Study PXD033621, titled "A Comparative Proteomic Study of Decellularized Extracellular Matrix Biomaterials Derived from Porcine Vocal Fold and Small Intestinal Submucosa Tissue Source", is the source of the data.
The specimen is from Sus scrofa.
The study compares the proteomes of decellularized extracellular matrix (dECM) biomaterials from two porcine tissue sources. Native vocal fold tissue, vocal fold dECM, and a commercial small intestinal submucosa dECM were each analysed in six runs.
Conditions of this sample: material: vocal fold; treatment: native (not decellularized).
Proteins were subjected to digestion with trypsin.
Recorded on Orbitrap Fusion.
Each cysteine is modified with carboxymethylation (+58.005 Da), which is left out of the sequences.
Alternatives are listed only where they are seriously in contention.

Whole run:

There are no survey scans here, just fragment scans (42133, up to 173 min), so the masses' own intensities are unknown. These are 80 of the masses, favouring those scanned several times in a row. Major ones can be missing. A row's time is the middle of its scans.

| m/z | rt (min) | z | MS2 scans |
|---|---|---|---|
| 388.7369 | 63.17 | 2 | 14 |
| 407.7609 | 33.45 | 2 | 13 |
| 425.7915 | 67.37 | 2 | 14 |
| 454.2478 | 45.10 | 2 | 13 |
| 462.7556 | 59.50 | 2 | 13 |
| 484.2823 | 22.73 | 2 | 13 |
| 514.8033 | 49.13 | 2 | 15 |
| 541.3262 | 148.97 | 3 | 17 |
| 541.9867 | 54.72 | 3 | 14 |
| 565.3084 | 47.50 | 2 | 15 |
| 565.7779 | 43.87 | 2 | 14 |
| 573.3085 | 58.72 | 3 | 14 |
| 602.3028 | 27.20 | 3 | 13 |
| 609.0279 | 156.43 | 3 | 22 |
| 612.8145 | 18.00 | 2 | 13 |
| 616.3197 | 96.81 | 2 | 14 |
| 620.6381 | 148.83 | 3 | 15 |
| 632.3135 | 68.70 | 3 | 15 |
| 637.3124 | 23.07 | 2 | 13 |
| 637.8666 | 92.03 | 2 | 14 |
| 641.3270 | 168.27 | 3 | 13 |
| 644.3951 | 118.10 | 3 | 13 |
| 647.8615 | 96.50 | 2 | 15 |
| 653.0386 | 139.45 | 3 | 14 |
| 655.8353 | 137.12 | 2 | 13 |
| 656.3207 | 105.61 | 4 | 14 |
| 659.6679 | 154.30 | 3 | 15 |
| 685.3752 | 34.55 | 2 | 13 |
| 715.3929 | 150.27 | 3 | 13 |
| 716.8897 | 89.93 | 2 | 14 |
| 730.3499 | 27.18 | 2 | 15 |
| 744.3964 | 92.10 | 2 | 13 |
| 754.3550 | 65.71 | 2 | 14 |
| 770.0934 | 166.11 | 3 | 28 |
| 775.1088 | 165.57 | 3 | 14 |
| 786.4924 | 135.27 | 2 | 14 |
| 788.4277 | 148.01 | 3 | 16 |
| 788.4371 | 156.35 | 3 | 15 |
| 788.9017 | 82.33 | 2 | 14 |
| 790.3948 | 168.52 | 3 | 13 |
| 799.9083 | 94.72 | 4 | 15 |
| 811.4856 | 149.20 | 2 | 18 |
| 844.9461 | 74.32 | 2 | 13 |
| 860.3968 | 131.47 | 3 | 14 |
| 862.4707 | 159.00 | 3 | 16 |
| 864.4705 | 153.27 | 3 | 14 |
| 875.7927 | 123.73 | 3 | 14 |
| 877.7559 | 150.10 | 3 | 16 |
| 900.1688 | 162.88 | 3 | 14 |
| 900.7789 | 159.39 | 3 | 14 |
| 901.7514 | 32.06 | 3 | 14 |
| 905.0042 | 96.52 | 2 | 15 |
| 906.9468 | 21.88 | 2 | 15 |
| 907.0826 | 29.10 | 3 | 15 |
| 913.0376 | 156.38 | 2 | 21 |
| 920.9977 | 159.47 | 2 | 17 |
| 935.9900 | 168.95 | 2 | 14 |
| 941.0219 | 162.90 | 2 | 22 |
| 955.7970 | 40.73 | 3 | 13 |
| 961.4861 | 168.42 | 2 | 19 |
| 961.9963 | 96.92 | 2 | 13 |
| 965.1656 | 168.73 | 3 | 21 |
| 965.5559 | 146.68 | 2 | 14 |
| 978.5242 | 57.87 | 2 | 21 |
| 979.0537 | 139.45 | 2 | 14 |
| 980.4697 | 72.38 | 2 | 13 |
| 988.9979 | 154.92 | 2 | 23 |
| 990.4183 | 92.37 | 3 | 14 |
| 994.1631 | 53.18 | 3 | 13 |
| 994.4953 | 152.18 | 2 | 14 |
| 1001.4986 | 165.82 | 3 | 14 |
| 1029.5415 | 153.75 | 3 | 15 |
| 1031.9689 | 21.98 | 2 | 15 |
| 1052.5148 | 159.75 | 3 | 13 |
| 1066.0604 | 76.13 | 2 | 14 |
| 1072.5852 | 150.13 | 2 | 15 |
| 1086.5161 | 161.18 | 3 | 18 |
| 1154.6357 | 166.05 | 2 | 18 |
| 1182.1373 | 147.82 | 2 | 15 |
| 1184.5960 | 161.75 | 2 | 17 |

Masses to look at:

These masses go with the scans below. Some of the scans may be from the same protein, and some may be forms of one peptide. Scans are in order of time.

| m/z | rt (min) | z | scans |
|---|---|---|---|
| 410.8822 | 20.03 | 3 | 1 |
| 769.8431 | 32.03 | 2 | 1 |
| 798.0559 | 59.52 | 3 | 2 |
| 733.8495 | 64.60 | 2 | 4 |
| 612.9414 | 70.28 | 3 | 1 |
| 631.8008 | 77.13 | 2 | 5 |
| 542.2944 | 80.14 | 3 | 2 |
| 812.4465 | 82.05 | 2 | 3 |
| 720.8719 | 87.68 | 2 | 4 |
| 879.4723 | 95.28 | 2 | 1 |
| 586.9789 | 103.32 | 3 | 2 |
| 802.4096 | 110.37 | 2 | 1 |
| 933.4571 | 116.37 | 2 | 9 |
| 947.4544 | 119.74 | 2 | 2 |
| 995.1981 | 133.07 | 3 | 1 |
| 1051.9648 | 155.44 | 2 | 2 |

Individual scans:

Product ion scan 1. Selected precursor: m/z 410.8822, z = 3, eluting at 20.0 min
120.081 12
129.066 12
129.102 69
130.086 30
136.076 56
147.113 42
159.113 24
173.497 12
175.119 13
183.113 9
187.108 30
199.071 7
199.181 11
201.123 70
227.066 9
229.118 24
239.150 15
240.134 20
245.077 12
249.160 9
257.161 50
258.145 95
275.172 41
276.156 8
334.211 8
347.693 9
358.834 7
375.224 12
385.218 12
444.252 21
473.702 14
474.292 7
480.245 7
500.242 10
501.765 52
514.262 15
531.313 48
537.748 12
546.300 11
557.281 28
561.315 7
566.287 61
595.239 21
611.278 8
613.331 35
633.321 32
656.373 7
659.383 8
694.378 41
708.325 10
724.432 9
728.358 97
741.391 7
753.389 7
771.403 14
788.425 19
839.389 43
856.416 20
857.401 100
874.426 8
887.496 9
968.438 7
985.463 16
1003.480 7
Annotation:
129.10,y1-H2O+
130.09,y1-NH3+
147.11,y1+
201.12,a2+
229.12,b2+
257.16,y2-H2O+
258.15,y2-NH3+
275.17,y2+
385.22,int(VER)
444.25,y7++
501.77,y8++
514.26,int(ERLD)
557.28,y9-H2O++
566.29,y9++
659.38,y5+
728.36,b6+
771.40,y6-NH3+
788.43,y6+
887.50,y7+
ID: VEDVERLDQK, 0.99

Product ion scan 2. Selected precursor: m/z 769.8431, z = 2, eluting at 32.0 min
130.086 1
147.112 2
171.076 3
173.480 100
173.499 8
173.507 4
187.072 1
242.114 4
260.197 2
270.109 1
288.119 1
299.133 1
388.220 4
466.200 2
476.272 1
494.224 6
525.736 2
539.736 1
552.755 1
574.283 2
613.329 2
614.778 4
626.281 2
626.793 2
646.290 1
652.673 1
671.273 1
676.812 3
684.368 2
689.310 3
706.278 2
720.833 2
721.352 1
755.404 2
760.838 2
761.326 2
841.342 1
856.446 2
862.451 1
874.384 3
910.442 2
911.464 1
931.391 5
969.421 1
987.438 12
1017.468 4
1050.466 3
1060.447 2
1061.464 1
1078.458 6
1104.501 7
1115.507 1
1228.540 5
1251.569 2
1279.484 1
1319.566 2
Annotation:
130.09,y1-NH3+
147.11,y1+
187.07,b2+
260.20,y2+
270.11,b3-H2O+
288.12,b3+
476.27,y4+
552.76,y10++
613.33,y5+
626.28,y11++
676.81,y12++
684.37,y6+
755.40,y7+
760.84,precursor-H2O++
761.33,precursor-NH3++
856.45,y8+
1017.47,y9+
1104.50,y10+
1251.57,y11+
1279.48,b12+
ID: GETFSCTAAHSELK, 0.99

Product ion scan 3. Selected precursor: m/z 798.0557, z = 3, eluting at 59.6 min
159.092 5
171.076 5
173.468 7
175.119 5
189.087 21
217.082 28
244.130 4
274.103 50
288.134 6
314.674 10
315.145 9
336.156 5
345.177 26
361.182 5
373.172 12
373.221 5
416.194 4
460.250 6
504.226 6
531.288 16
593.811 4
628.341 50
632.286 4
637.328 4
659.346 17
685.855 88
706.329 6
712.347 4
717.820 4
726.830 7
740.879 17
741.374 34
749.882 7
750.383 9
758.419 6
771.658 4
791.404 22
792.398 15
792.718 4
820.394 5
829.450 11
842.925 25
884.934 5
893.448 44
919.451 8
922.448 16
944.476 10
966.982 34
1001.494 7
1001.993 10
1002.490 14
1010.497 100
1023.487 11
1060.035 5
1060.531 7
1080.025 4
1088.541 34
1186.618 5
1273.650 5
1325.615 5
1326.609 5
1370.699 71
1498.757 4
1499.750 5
Annotation:
159.09,W immonium
175.12,y1+
189.09,a2+
217.08,b2+
244.13,int(KD)
274.10,b3+
288.13,int(TW)
315.15,int(WQ)
336.16,int(SFT)
345.18,a4+
373.17,b4+
373.22,y3+
416.19,int(TWQ)
460.25,y4+
531.29,y5+
593.81,y12++
637.33,y13++
659.35,y6+
685.86,y14++
740.88,y15-H2O++
749.88,y15++
750.38,y15++ M+1
758.42,y7+
829.45,y8+
842.93,y16++
884.93,y17-NH3++
893.45,y17++
944.48,y9+
966.98,y18++
1001.49,y19-H2O++
1001.99,y19-NH3++
1002.49,y19-NH3++ M+1
1010.50,y19++
1060.04,y20++
1060.53,y20++ M+1
1080.03,y21-NH3++
1088.54,y21++
1186.62,y12+
1273.65,y13+
1370.70,y14+
1498.76,y15+
1499.75,y15+ M+1
ID: SEGVSFTWQPSGGKDAVQASPTR, 0.99

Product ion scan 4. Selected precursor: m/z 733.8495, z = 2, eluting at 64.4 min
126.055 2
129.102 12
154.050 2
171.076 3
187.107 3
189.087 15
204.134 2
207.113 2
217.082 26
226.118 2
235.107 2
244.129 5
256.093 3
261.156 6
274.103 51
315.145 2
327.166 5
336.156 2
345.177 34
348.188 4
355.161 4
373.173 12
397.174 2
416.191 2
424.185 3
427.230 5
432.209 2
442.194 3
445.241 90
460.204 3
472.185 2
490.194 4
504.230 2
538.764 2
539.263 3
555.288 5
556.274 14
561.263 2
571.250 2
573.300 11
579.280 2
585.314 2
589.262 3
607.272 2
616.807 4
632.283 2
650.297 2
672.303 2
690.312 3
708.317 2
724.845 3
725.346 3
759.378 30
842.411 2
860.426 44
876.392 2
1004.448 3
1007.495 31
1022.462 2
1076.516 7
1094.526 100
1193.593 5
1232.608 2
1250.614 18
Relative to scan 3, the neutral mass is about 925.46 Da lighter. Recurring here: that scan's b2+, b3+ and b4+. Shifted by that mass: that scan's y12+ to 261.16 (y3+ here), y13+ to 348.19 (y4+ here), y14+ to 445.24 (y5+ here), y15+ to 573.30 (y6+ here).
Annotation:
129.10,y1-H2O+
187.11,y2-NH3+
189.09,a2+
204.13,y2+
207.11,int(SF-CO)
217.08,b2+
226.12,int(QP)
235.11,int(SF)
244.13,y3-NH3+
256.09,b3-H2O+
261.16,y3+
274.10,b3+
315.15,int(WQ)
336.16,int(SFT)
345.18,a4+
348.19,y4+
355.16,b4-H2O+
373.17,b4+
416.19,int(TWQ)
427.23,y5-H2O+
432.21,a5+
442.19,b5-H2O+
445.24,y5+
460.20,b5+
538.76,y10-H2O++
539.26,y10-H2O++ M+1
555.29,y6-H2O+
556.27,y6-NH3+
573.30,y6+
579.28,a6+
589.26,b6-H2O+
607.27,b6+
616.81,y12-H2O++
690.31,b7-H2O+
708.32,b7+
724.85,precursor-H2O++
725.35,precursor-H2O++ M+1
759.38,y7+
842.41,y8-H2O+
860.43,y8+
876.39,b8-H2O+
1004.45,b9-H2O+
1007.50,y9+
1022.46,b9+
1076.52,y10-H2O+
1094.53,y10+
1193.59,y11+
1232.61,y12-H2O+
1250.61,y12+
ID: SEGVSFTWQPSGGK, 0.99

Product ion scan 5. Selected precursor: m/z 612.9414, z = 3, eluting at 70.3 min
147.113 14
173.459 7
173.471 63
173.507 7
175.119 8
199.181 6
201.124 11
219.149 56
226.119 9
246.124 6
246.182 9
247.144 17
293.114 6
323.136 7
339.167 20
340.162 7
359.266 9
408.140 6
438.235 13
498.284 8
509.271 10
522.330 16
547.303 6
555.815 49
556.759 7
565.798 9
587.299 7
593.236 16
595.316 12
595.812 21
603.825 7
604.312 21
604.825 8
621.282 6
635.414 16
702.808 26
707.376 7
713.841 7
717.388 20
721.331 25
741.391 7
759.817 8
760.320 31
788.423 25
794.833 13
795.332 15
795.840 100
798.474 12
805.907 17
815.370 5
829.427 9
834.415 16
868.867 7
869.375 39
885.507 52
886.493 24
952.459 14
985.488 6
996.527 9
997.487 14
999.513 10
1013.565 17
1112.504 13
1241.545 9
Annotation:
175.12,y1+
219.15,a2+
247.14,b2+
408.14,int(DYE)
556.76,y8++
593.24,y4+
621.28,y9++
702.81,y10++
721.33,y5+
760.32,y11++
795.84,y12++
834.42,y6+
869.38,y13++
997.49,y7+
1112.50,y8+
1241.55,y9+
ID: VFADYEDYIKCQER, 0.99

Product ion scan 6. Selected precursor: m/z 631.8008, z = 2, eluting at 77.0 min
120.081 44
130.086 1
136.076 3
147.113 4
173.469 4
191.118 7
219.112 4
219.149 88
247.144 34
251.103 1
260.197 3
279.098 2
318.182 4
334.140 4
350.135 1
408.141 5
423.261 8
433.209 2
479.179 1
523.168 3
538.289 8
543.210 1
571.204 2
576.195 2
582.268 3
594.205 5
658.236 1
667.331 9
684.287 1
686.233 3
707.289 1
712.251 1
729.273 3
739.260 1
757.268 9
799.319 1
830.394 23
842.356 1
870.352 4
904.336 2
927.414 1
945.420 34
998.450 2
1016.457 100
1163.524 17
Compared with scan 5, the neutral mass is about 574.22 Da lighter. The peaks in common include scan 5's b2+. Shifted by that mass: that scan's y5+ to 147.11 (y1+ here), y6+ to 260.20 (y2+ here), y7+ to 423.26 (y3+ here), y8+ to 538.29 (y4+ here), y9+ to 667.33 (y5+ here).
Annotation:
120.08,F immonium
130.09,y1-NH3+
136.08,Y immonium
147.11,y1+
191.12,int(FA-CO)
219.11,int(FA)
219.15,a2+
247.14,b2+
251.10,int(DY-CO)
260.20,y2+
279.10,int(DY)
318.18,b3+
334.14,int(FAD)
350.14,int(ADY)
408.14,int(DYE)
423.26,y3+
433.21,b4+
479.18,int(ADYE)
523.17,int(DYED)
538.29,y4+
571.20,int(YEDY)
582.27,y9++
667.33,y5+
830.39,y6+
927.41,y7-H2O+
945.42,y7+
998.45,y8-H2O+
1016.46,y8+
1163.52,y9+
ID: VFADYEDYIK, 0.99

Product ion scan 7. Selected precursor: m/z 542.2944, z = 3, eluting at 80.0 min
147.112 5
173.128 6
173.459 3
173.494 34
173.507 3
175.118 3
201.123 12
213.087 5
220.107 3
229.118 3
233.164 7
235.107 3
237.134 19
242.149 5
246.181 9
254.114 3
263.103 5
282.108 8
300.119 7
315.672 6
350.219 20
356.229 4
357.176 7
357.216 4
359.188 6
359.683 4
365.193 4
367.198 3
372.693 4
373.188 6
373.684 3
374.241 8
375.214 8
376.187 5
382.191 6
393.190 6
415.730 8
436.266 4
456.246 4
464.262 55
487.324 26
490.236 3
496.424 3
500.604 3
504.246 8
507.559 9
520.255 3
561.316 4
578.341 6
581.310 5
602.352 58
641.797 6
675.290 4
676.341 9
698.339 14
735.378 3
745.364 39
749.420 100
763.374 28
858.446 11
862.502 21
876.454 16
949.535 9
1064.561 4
Annotation:
147.11,y1+
173.13,int(SL-CO)
201.12,int(SL)
213.09,int(PN(deam))
229.12,int(DI)
235.11,int(FD-CO)
237.13,b2+
242.15,int(IQ)
246.18,y2+
263.10,int(FD)
282.11,int(PN(deam)S-H2O)
300.12,int(PN(deam)S)
350.22,b3+
356.23,y3-H2O+
357.18,int(DIQ)
357.22,y3-NH3+
365.19,int(HIN)
373.19,b7-H2O++
374.24,y3+
375.21,y6++
376.19,int(LFD)
382.19,b7++
436.27,a4+
456.25,int(DIQV)
464.26,b4+
487.32,y4+
504.25,int(FDIQ)
561.32,b5+
581.31,y10++
602.35,y5+
676.34,b6+
735.38,a7+
745.36,b7-H2O+
749.42,y6+
763.37,b7+
858.45,b8-H2O+
862.50,y7+
876.45,b8+
949.54,y8+
1064.56,y9+
ID: VHINPN(deam)SLFDIQVK, 0.99

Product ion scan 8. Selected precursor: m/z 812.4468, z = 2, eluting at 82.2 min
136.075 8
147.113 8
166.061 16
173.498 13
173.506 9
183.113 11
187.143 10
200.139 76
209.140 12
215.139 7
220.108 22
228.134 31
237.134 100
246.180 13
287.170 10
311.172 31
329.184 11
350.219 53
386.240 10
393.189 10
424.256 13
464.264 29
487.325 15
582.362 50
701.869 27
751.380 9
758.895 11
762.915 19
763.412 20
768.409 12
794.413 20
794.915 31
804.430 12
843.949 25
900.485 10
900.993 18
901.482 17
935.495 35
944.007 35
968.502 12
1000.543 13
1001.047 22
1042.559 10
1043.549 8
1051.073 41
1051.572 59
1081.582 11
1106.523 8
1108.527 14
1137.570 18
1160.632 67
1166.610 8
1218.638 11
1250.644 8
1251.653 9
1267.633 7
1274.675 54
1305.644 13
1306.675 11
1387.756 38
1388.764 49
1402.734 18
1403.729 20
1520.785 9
Against scan 7, the neutral mass is about 0.98 Da lighter. The peaks in common include that scan's b2+, b3+, b4+, y1+, y2+ and y4+.
Annotation:
147.11,y1+
209.14,a2+
237.13,b2+
246.18,y2+
350.22,b3+
464.26,b4+
487.33,y4+
762.92,y13++
763.41,y13++ M+1
1137.57,b10+
1160.63,y10+
1250.64,b11+
1251.65,b11+ M+1
1274.68,y11+
1387.76,y12+
1388.76,y12+ M+1
ID: VHINPNSLFDIQVK, 0.99

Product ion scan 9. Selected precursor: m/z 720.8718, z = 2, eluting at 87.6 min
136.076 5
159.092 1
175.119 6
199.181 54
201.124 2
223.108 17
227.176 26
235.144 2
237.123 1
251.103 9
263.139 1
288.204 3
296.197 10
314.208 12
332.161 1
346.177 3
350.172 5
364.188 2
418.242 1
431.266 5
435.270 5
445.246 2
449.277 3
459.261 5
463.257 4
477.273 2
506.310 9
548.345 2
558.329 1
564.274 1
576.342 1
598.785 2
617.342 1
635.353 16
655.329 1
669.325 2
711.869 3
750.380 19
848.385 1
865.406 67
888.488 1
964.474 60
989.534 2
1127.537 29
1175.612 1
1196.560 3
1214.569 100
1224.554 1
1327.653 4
Annotation:
136.08,Y immonium
175.12,y1+
199.18,a2+
201.12,int(LS)
223.11,int(SY-CO)
227.18,b2+
235.14,int(YV-CO)
251.10,int(SY)
263.14,int(YV)
288.20,y2+
296.20,b3-H2O+
314.21,b3+
332.16,int(SYV-H2O)
346.18,int(LSY-H2O)
350.17,int(SYV)
364.19,int(LSY)
418.24,y3-NH3+
435.27,y3+
449.28,a4+
459.26,b4-H2O+
463.26,int(LSYV)
477.27,b4+
506.31,y4+
548.35,a5+
558.33,b5-H2O+
564.27,y9++
576.34,b5+
598.79,y10-H2O++
617.34,y5-H2O+
635.35,y5+
655.33,y11-H2O++
711.87,precursor-H2O++
750.38,y6+
848.39,y7-NH3+
865.41,y7+
964.47,y8+
1127.54,y9+
1196.56,y10-H2O+
1214.57,y10+
1327.65,y11+
ID: LLSYVDDEAFIR, 0.99

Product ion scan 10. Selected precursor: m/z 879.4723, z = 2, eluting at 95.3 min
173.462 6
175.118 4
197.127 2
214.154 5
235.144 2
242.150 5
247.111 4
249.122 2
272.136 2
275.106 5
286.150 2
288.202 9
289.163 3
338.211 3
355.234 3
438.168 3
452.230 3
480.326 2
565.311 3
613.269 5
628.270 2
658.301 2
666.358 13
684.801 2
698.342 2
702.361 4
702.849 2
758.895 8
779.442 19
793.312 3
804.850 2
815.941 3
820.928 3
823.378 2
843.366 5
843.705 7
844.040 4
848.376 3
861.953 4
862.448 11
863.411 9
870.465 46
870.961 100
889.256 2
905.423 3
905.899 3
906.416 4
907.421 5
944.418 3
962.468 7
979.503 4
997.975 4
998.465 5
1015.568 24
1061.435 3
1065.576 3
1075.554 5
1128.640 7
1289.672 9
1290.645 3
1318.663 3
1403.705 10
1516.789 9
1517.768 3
Annotation:
175.12,y1+
214.15,a2+
242.15,b2+
247.11,int(CL-CO)
272.14,y2-NH3+
275.11,int(CL)
289.16,y2+
338.21,b3-NH3+
355.23,b3+
452.23,y3+
565.31,y4+
613.27,b5-NH3+
666.36,y5+
702.36,y11++
758.90,y12++
779.44,y6+
863.41,b7-NH3+
870.47,precursor-H2O++
870.96,precursor-NH3++
962.47,b8-NH3+
979.50,b8+
1015.57,y8+
1075.55,b9-NH3+
1128.64,y9+
1289.67,y10+
1403.71,y11+
1516.79,y12+
ID: QLLNCLHVITLYNR, 0.99

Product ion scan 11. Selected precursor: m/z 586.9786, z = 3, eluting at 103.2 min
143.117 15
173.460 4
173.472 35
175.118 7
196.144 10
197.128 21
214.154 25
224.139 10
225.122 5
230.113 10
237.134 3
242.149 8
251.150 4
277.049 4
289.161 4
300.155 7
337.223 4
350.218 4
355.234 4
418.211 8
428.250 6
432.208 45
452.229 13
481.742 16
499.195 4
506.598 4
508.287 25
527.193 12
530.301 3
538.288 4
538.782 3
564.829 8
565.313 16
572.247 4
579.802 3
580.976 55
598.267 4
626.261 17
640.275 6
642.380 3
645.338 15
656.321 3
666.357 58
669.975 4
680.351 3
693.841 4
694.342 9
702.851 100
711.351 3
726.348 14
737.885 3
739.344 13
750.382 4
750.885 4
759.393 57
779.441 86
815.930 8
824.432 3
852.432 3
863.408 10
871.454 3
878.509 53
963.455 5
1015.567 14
Compared with scan 10, this peptide measures about 0.98 Da heavier. The peaks in common include that scan's b3+, y1+, y2+, y3+, y4+, y5+, y6+ and y8+. Shifted by that mass, divided by the ion's charge: scan 10's y11++ to 702.85, y12++ to 759.39.
Annotation:
175.12,y1+
214.15,a2+
224.14,b2-H2O+
225.12,b2-NH3+
237.13,int(HV)
242.15,b2+
251.15,int(LH)
277.05,int(N(deam)C)
289.16,y2+
337.22,b3-H2O+
350.22,int(LHV)
355.23,b3+
432.21,b7-H2O++
452.23,y3+
481.74,b8-H2O++
506.60,y12+++
508.29,y8++
527.19,int(N(deam)CLH)
538.29,b9-H2O++
564.83,y9++
565.31,y4+
580.98,precursor-H2O+++
645.34,y10++
666.36,y5+
693.84,y11-H2O++
694.34,y11-NH3++
702.85,y11++
726.35,b6-H2O+
750.38,y12-H2O++
750.89,y12-NH3++
759.39,y12++
779.44,y6+
815.93,y13++
863.41,b7-H2O+
878.51,y7+
963.46,b8-NH3+
1015.57,y8+
ID: QLLN(deam)CLHVITLYNR, 0.99

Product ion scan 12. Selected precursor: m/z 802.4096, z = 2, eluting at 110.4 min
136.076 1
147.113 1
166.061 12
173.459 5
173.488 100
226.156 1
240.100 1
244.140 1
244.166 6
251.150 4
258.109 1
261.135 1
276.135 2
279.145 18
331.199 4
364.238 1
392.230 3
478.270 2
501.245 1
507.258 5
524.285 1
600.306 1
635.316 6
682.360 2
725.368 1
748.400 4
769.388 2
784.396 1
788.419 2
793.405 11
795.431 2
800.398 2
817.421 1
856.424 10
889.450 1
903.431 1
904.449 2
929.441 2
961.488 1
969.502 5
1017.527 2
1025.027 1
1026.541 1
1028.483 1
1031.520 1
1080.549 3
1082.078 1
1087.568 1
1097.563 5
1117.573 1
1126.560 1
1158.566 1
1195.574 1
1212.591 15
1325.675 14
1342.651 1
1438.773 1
Annotation:
147.11,y1+
166.06,b1+
226.16,y2-H2O+
244.17,y2+
251.15,a2+
261.14,b2-H2O+
279.15,b2+
331.20,y3+
364.24,a3+
392.23,b3+
478.27,y4+
507.26,b4+
635.32,b5+
682.36,y6+
748.40,b6+
769.39,y7+
793.41,precursor-H2O++
817.42,b7-H2O+
856.42,y8+
904.45,b8-H2O+
969.50,y9+
1097.56,y10+
1126.56,b10+
1195.57,y11-NH3+
1212.59,y11+
1325.68,y12+
1342.65,b12-H2O+
ID: (fo)-HIIDQLSSGFFSPK, 0.85

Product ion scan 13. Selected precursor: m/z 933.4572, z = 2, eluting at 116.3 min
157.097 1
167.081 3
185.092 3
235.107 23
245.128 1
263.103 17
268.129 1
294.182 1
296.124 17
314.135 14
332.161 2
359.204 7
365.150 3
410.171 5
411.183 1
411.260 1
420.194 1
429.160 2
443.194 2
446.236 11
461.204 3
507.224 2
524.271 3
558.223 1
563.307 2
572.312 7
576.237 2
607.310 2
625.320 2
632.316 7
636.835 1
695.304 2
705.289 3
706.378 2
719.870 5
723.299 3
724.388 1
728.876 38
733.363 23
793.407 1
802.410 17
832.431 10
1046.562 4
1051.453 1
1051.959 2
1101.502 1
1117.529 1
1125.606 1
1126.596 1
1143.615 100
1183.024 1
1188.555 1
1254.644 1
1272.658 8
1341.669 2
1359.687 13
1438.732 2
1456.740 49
Annotation:
157.10,int(PS-CO)
167.08,int(PS-H2O)
185.09,int(PS)
235.11,a2+
245.13,y2-NH3+
263.10,b2+
296.12,int(PSE-H2O)
314.14,int(PSE)
332.16,int(FPS)
359.20,y3+
410.17,b3+
411.26,int(PLTV)
446.24,y4+
461.20,int(FPSE)
507.22,b4+
524.27,int(PSEPL)
563.31,y10-H2O++
572.31,y10++
625.32,int(PSEPLT)
632.32,y5+
636.84,y11++
695.30,a6+
705.29,b6-H2O+
719.87,y13-H2O++
723.30,b6+
728.88,y13++
733.36,y6+
793.41,y14-H2O++
802.41,y14++
832.43,y7+
1046.56,y9+
1125.61,y10-H2O+
1126.60,y10-NH3+
1143.62,y10+
1254.64,y11-H2O+
1272.66,y11+
1341.67,y12-H2O+
1359.69,y12+
1438.73,y13-H2O+
1456.74,y13+
ID: DFFPSEPLTVTWSPSR, 0.99

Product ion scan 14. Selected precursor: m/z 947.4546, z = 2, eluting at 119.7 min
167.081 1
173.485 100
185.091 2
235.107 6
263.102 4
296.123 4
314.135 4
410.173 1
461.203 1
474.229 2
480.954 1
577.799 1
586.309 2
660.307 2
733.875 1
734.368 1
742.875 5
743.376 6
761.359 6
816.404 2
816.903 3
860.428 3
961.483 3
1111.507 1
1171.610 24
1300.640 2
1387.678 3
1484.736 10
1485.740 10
Annotation:
235.11,a2+
263.10,b2+
296.12,int(PSE-H2O)
314.14,int(PSE)
410.17,b3+
461.20,int(FPSE)
474.23,y4+
577.80,y10-NH3++
586.31,y10++
660.31,y5+
733.88,y13-H2O++
734.37,y13-NH3++
742.88,y13++
743.38,y13++ M+1
761.36,y6+
816.40,y14++
816.90,y14++ M+1
860.43,y7+
961.48,y8+
1171.61,y10+
1300.64,y11+
1387.68,y12+
1484.74,y13+
1485.74,y13+ M+1
ID: DFFPSEPLTVTWS(fo)PSR, 0.45; or DFFPSEPLTVTWSPS(fo)R, 0.45

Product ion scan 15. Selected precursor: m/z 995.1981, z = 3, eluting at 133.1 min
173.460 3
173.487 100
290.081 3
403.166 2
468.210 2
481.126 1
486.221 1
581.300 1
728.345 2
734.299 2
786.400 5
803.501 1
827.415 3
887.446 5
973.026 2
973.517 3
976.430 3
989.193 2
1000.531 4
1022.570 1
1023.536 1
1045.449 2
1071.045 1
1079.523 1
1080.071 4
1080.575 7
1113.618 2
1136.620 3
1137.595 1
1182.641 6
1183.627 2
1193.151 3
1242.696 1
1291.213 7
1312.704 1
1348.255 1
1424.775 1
Annotation:
290.08,b2+
403.17,b3+
803.50,y7+
973.03,y17++
989.19,precursor-H2O+++
1022.57,y18++
1071.05,y19-H2O++
1080.07,y19++
1080.58,y19++ M+1
1136.62,y20++
1193.15,y21++
1242.70,y22++
1291.21,y23++
ID: QCLPVLLDVGTNNEELLRDPLYIGLK, 0.90

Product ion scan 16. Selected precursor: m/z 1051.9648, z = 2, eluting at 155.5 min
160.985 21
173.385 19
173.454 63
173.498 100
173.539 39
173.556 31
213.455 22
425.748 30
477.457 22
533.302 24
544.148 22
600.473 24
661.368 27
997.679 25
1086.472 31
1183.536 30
Annotation:
533.30,y5+
1183.54,y10+
ID: GQDYDDLLDEFMQAVTDK, 0.60

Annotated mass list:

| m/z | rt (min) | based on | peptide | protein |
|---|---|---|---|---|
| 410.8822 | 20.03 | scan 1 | VEDVERLDQK | Alpha-1,4 glucan phosphorylase (A0A8D0SYG6) |
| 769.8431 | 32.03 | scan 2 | GETFSCTAAHSELK | IgM (A0A480QMR6) |
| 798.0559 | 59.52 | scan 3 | SEGVSFTWQPSGGKDAVQASPTR | IgM (A0A480QMR6) |
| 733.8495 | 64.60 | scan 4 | SEGVSFTWQPSGGK | IgM (A0A480QMR6) |
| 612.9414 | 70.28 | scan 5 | VFADYEDYIKCQER | Alpha-1,4 glucan phosphorylase (A0A8D0SYG6) |
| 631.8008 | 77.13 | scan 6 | VFADYEDYIK | Alpha-1,4 glucan phosphorylase (A0A8D0SYG6) |
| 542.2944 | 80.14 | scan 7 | VHINPN(deam)SLFDIQVK | Alpha-1,4 glucan phosphorylase (A0A8D0SYG6) |
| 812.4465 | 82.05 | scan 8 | VHINPNSLFDIQVK | Alpha-1,4 glucan phosphorylase (A0A8D0SYG6) |
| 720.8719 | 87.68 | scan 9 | LLSYVDDEAFIR | Alpha-1,4 glucan phosphorylase (A0A8D0SYG6) |
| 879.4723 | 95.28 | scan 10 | QLLNCLHVITLYNR | Alpha-1,4 glucan phosphorylase (A0A8D0SYG6) |
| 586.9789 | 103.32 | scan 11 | QLLN(deam)CLHVITLYNR | Alpha-1,4 glucan phosphorylase (A0A8D0SYG6) |
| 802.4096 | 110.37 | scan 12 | (fo)-HIIDQLSSGFFSPK | Alpha-1,4 glucan phosphorylase (A0A8D0SYG6) |
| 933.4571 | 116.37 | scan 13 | DFFPSEPLTVTWSPSR | IgM (A0A480QMR6) |
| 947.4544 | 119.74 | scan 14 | DFFPSEPLTVTWS(fo)PSR (site uncertain) | IgM (A0A480QMR6) |
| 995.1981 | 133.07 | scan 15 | QCLPVLLDVGTNNEELLRDPLYIGLK | Malic enzyme (A0A8D0P6J2) |
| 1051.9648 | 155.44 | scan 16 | GQDYDDLLDEFMQAVTDK (uncertain) | Malic enzyme (A0A8D0P6J2), if the peptide is right |

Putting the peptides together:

- Scans 1, 5, 6, 7, 8, 9, 10, 11 and 12: 7 peptides of Alpha-1,4 glucan phosphorylase (A0A8D0SYG6). These scans cover residues 528-539, 562-575, 583-596, 722-731, 747-760 and 780-793 of its 848 residues.
- Scans 2, 3, 4, 13 and 14: 4 peptides of IgM (A0A480QMR6). These scans cover residues 69-84, 182-204 and 226-239 of its 381 residues.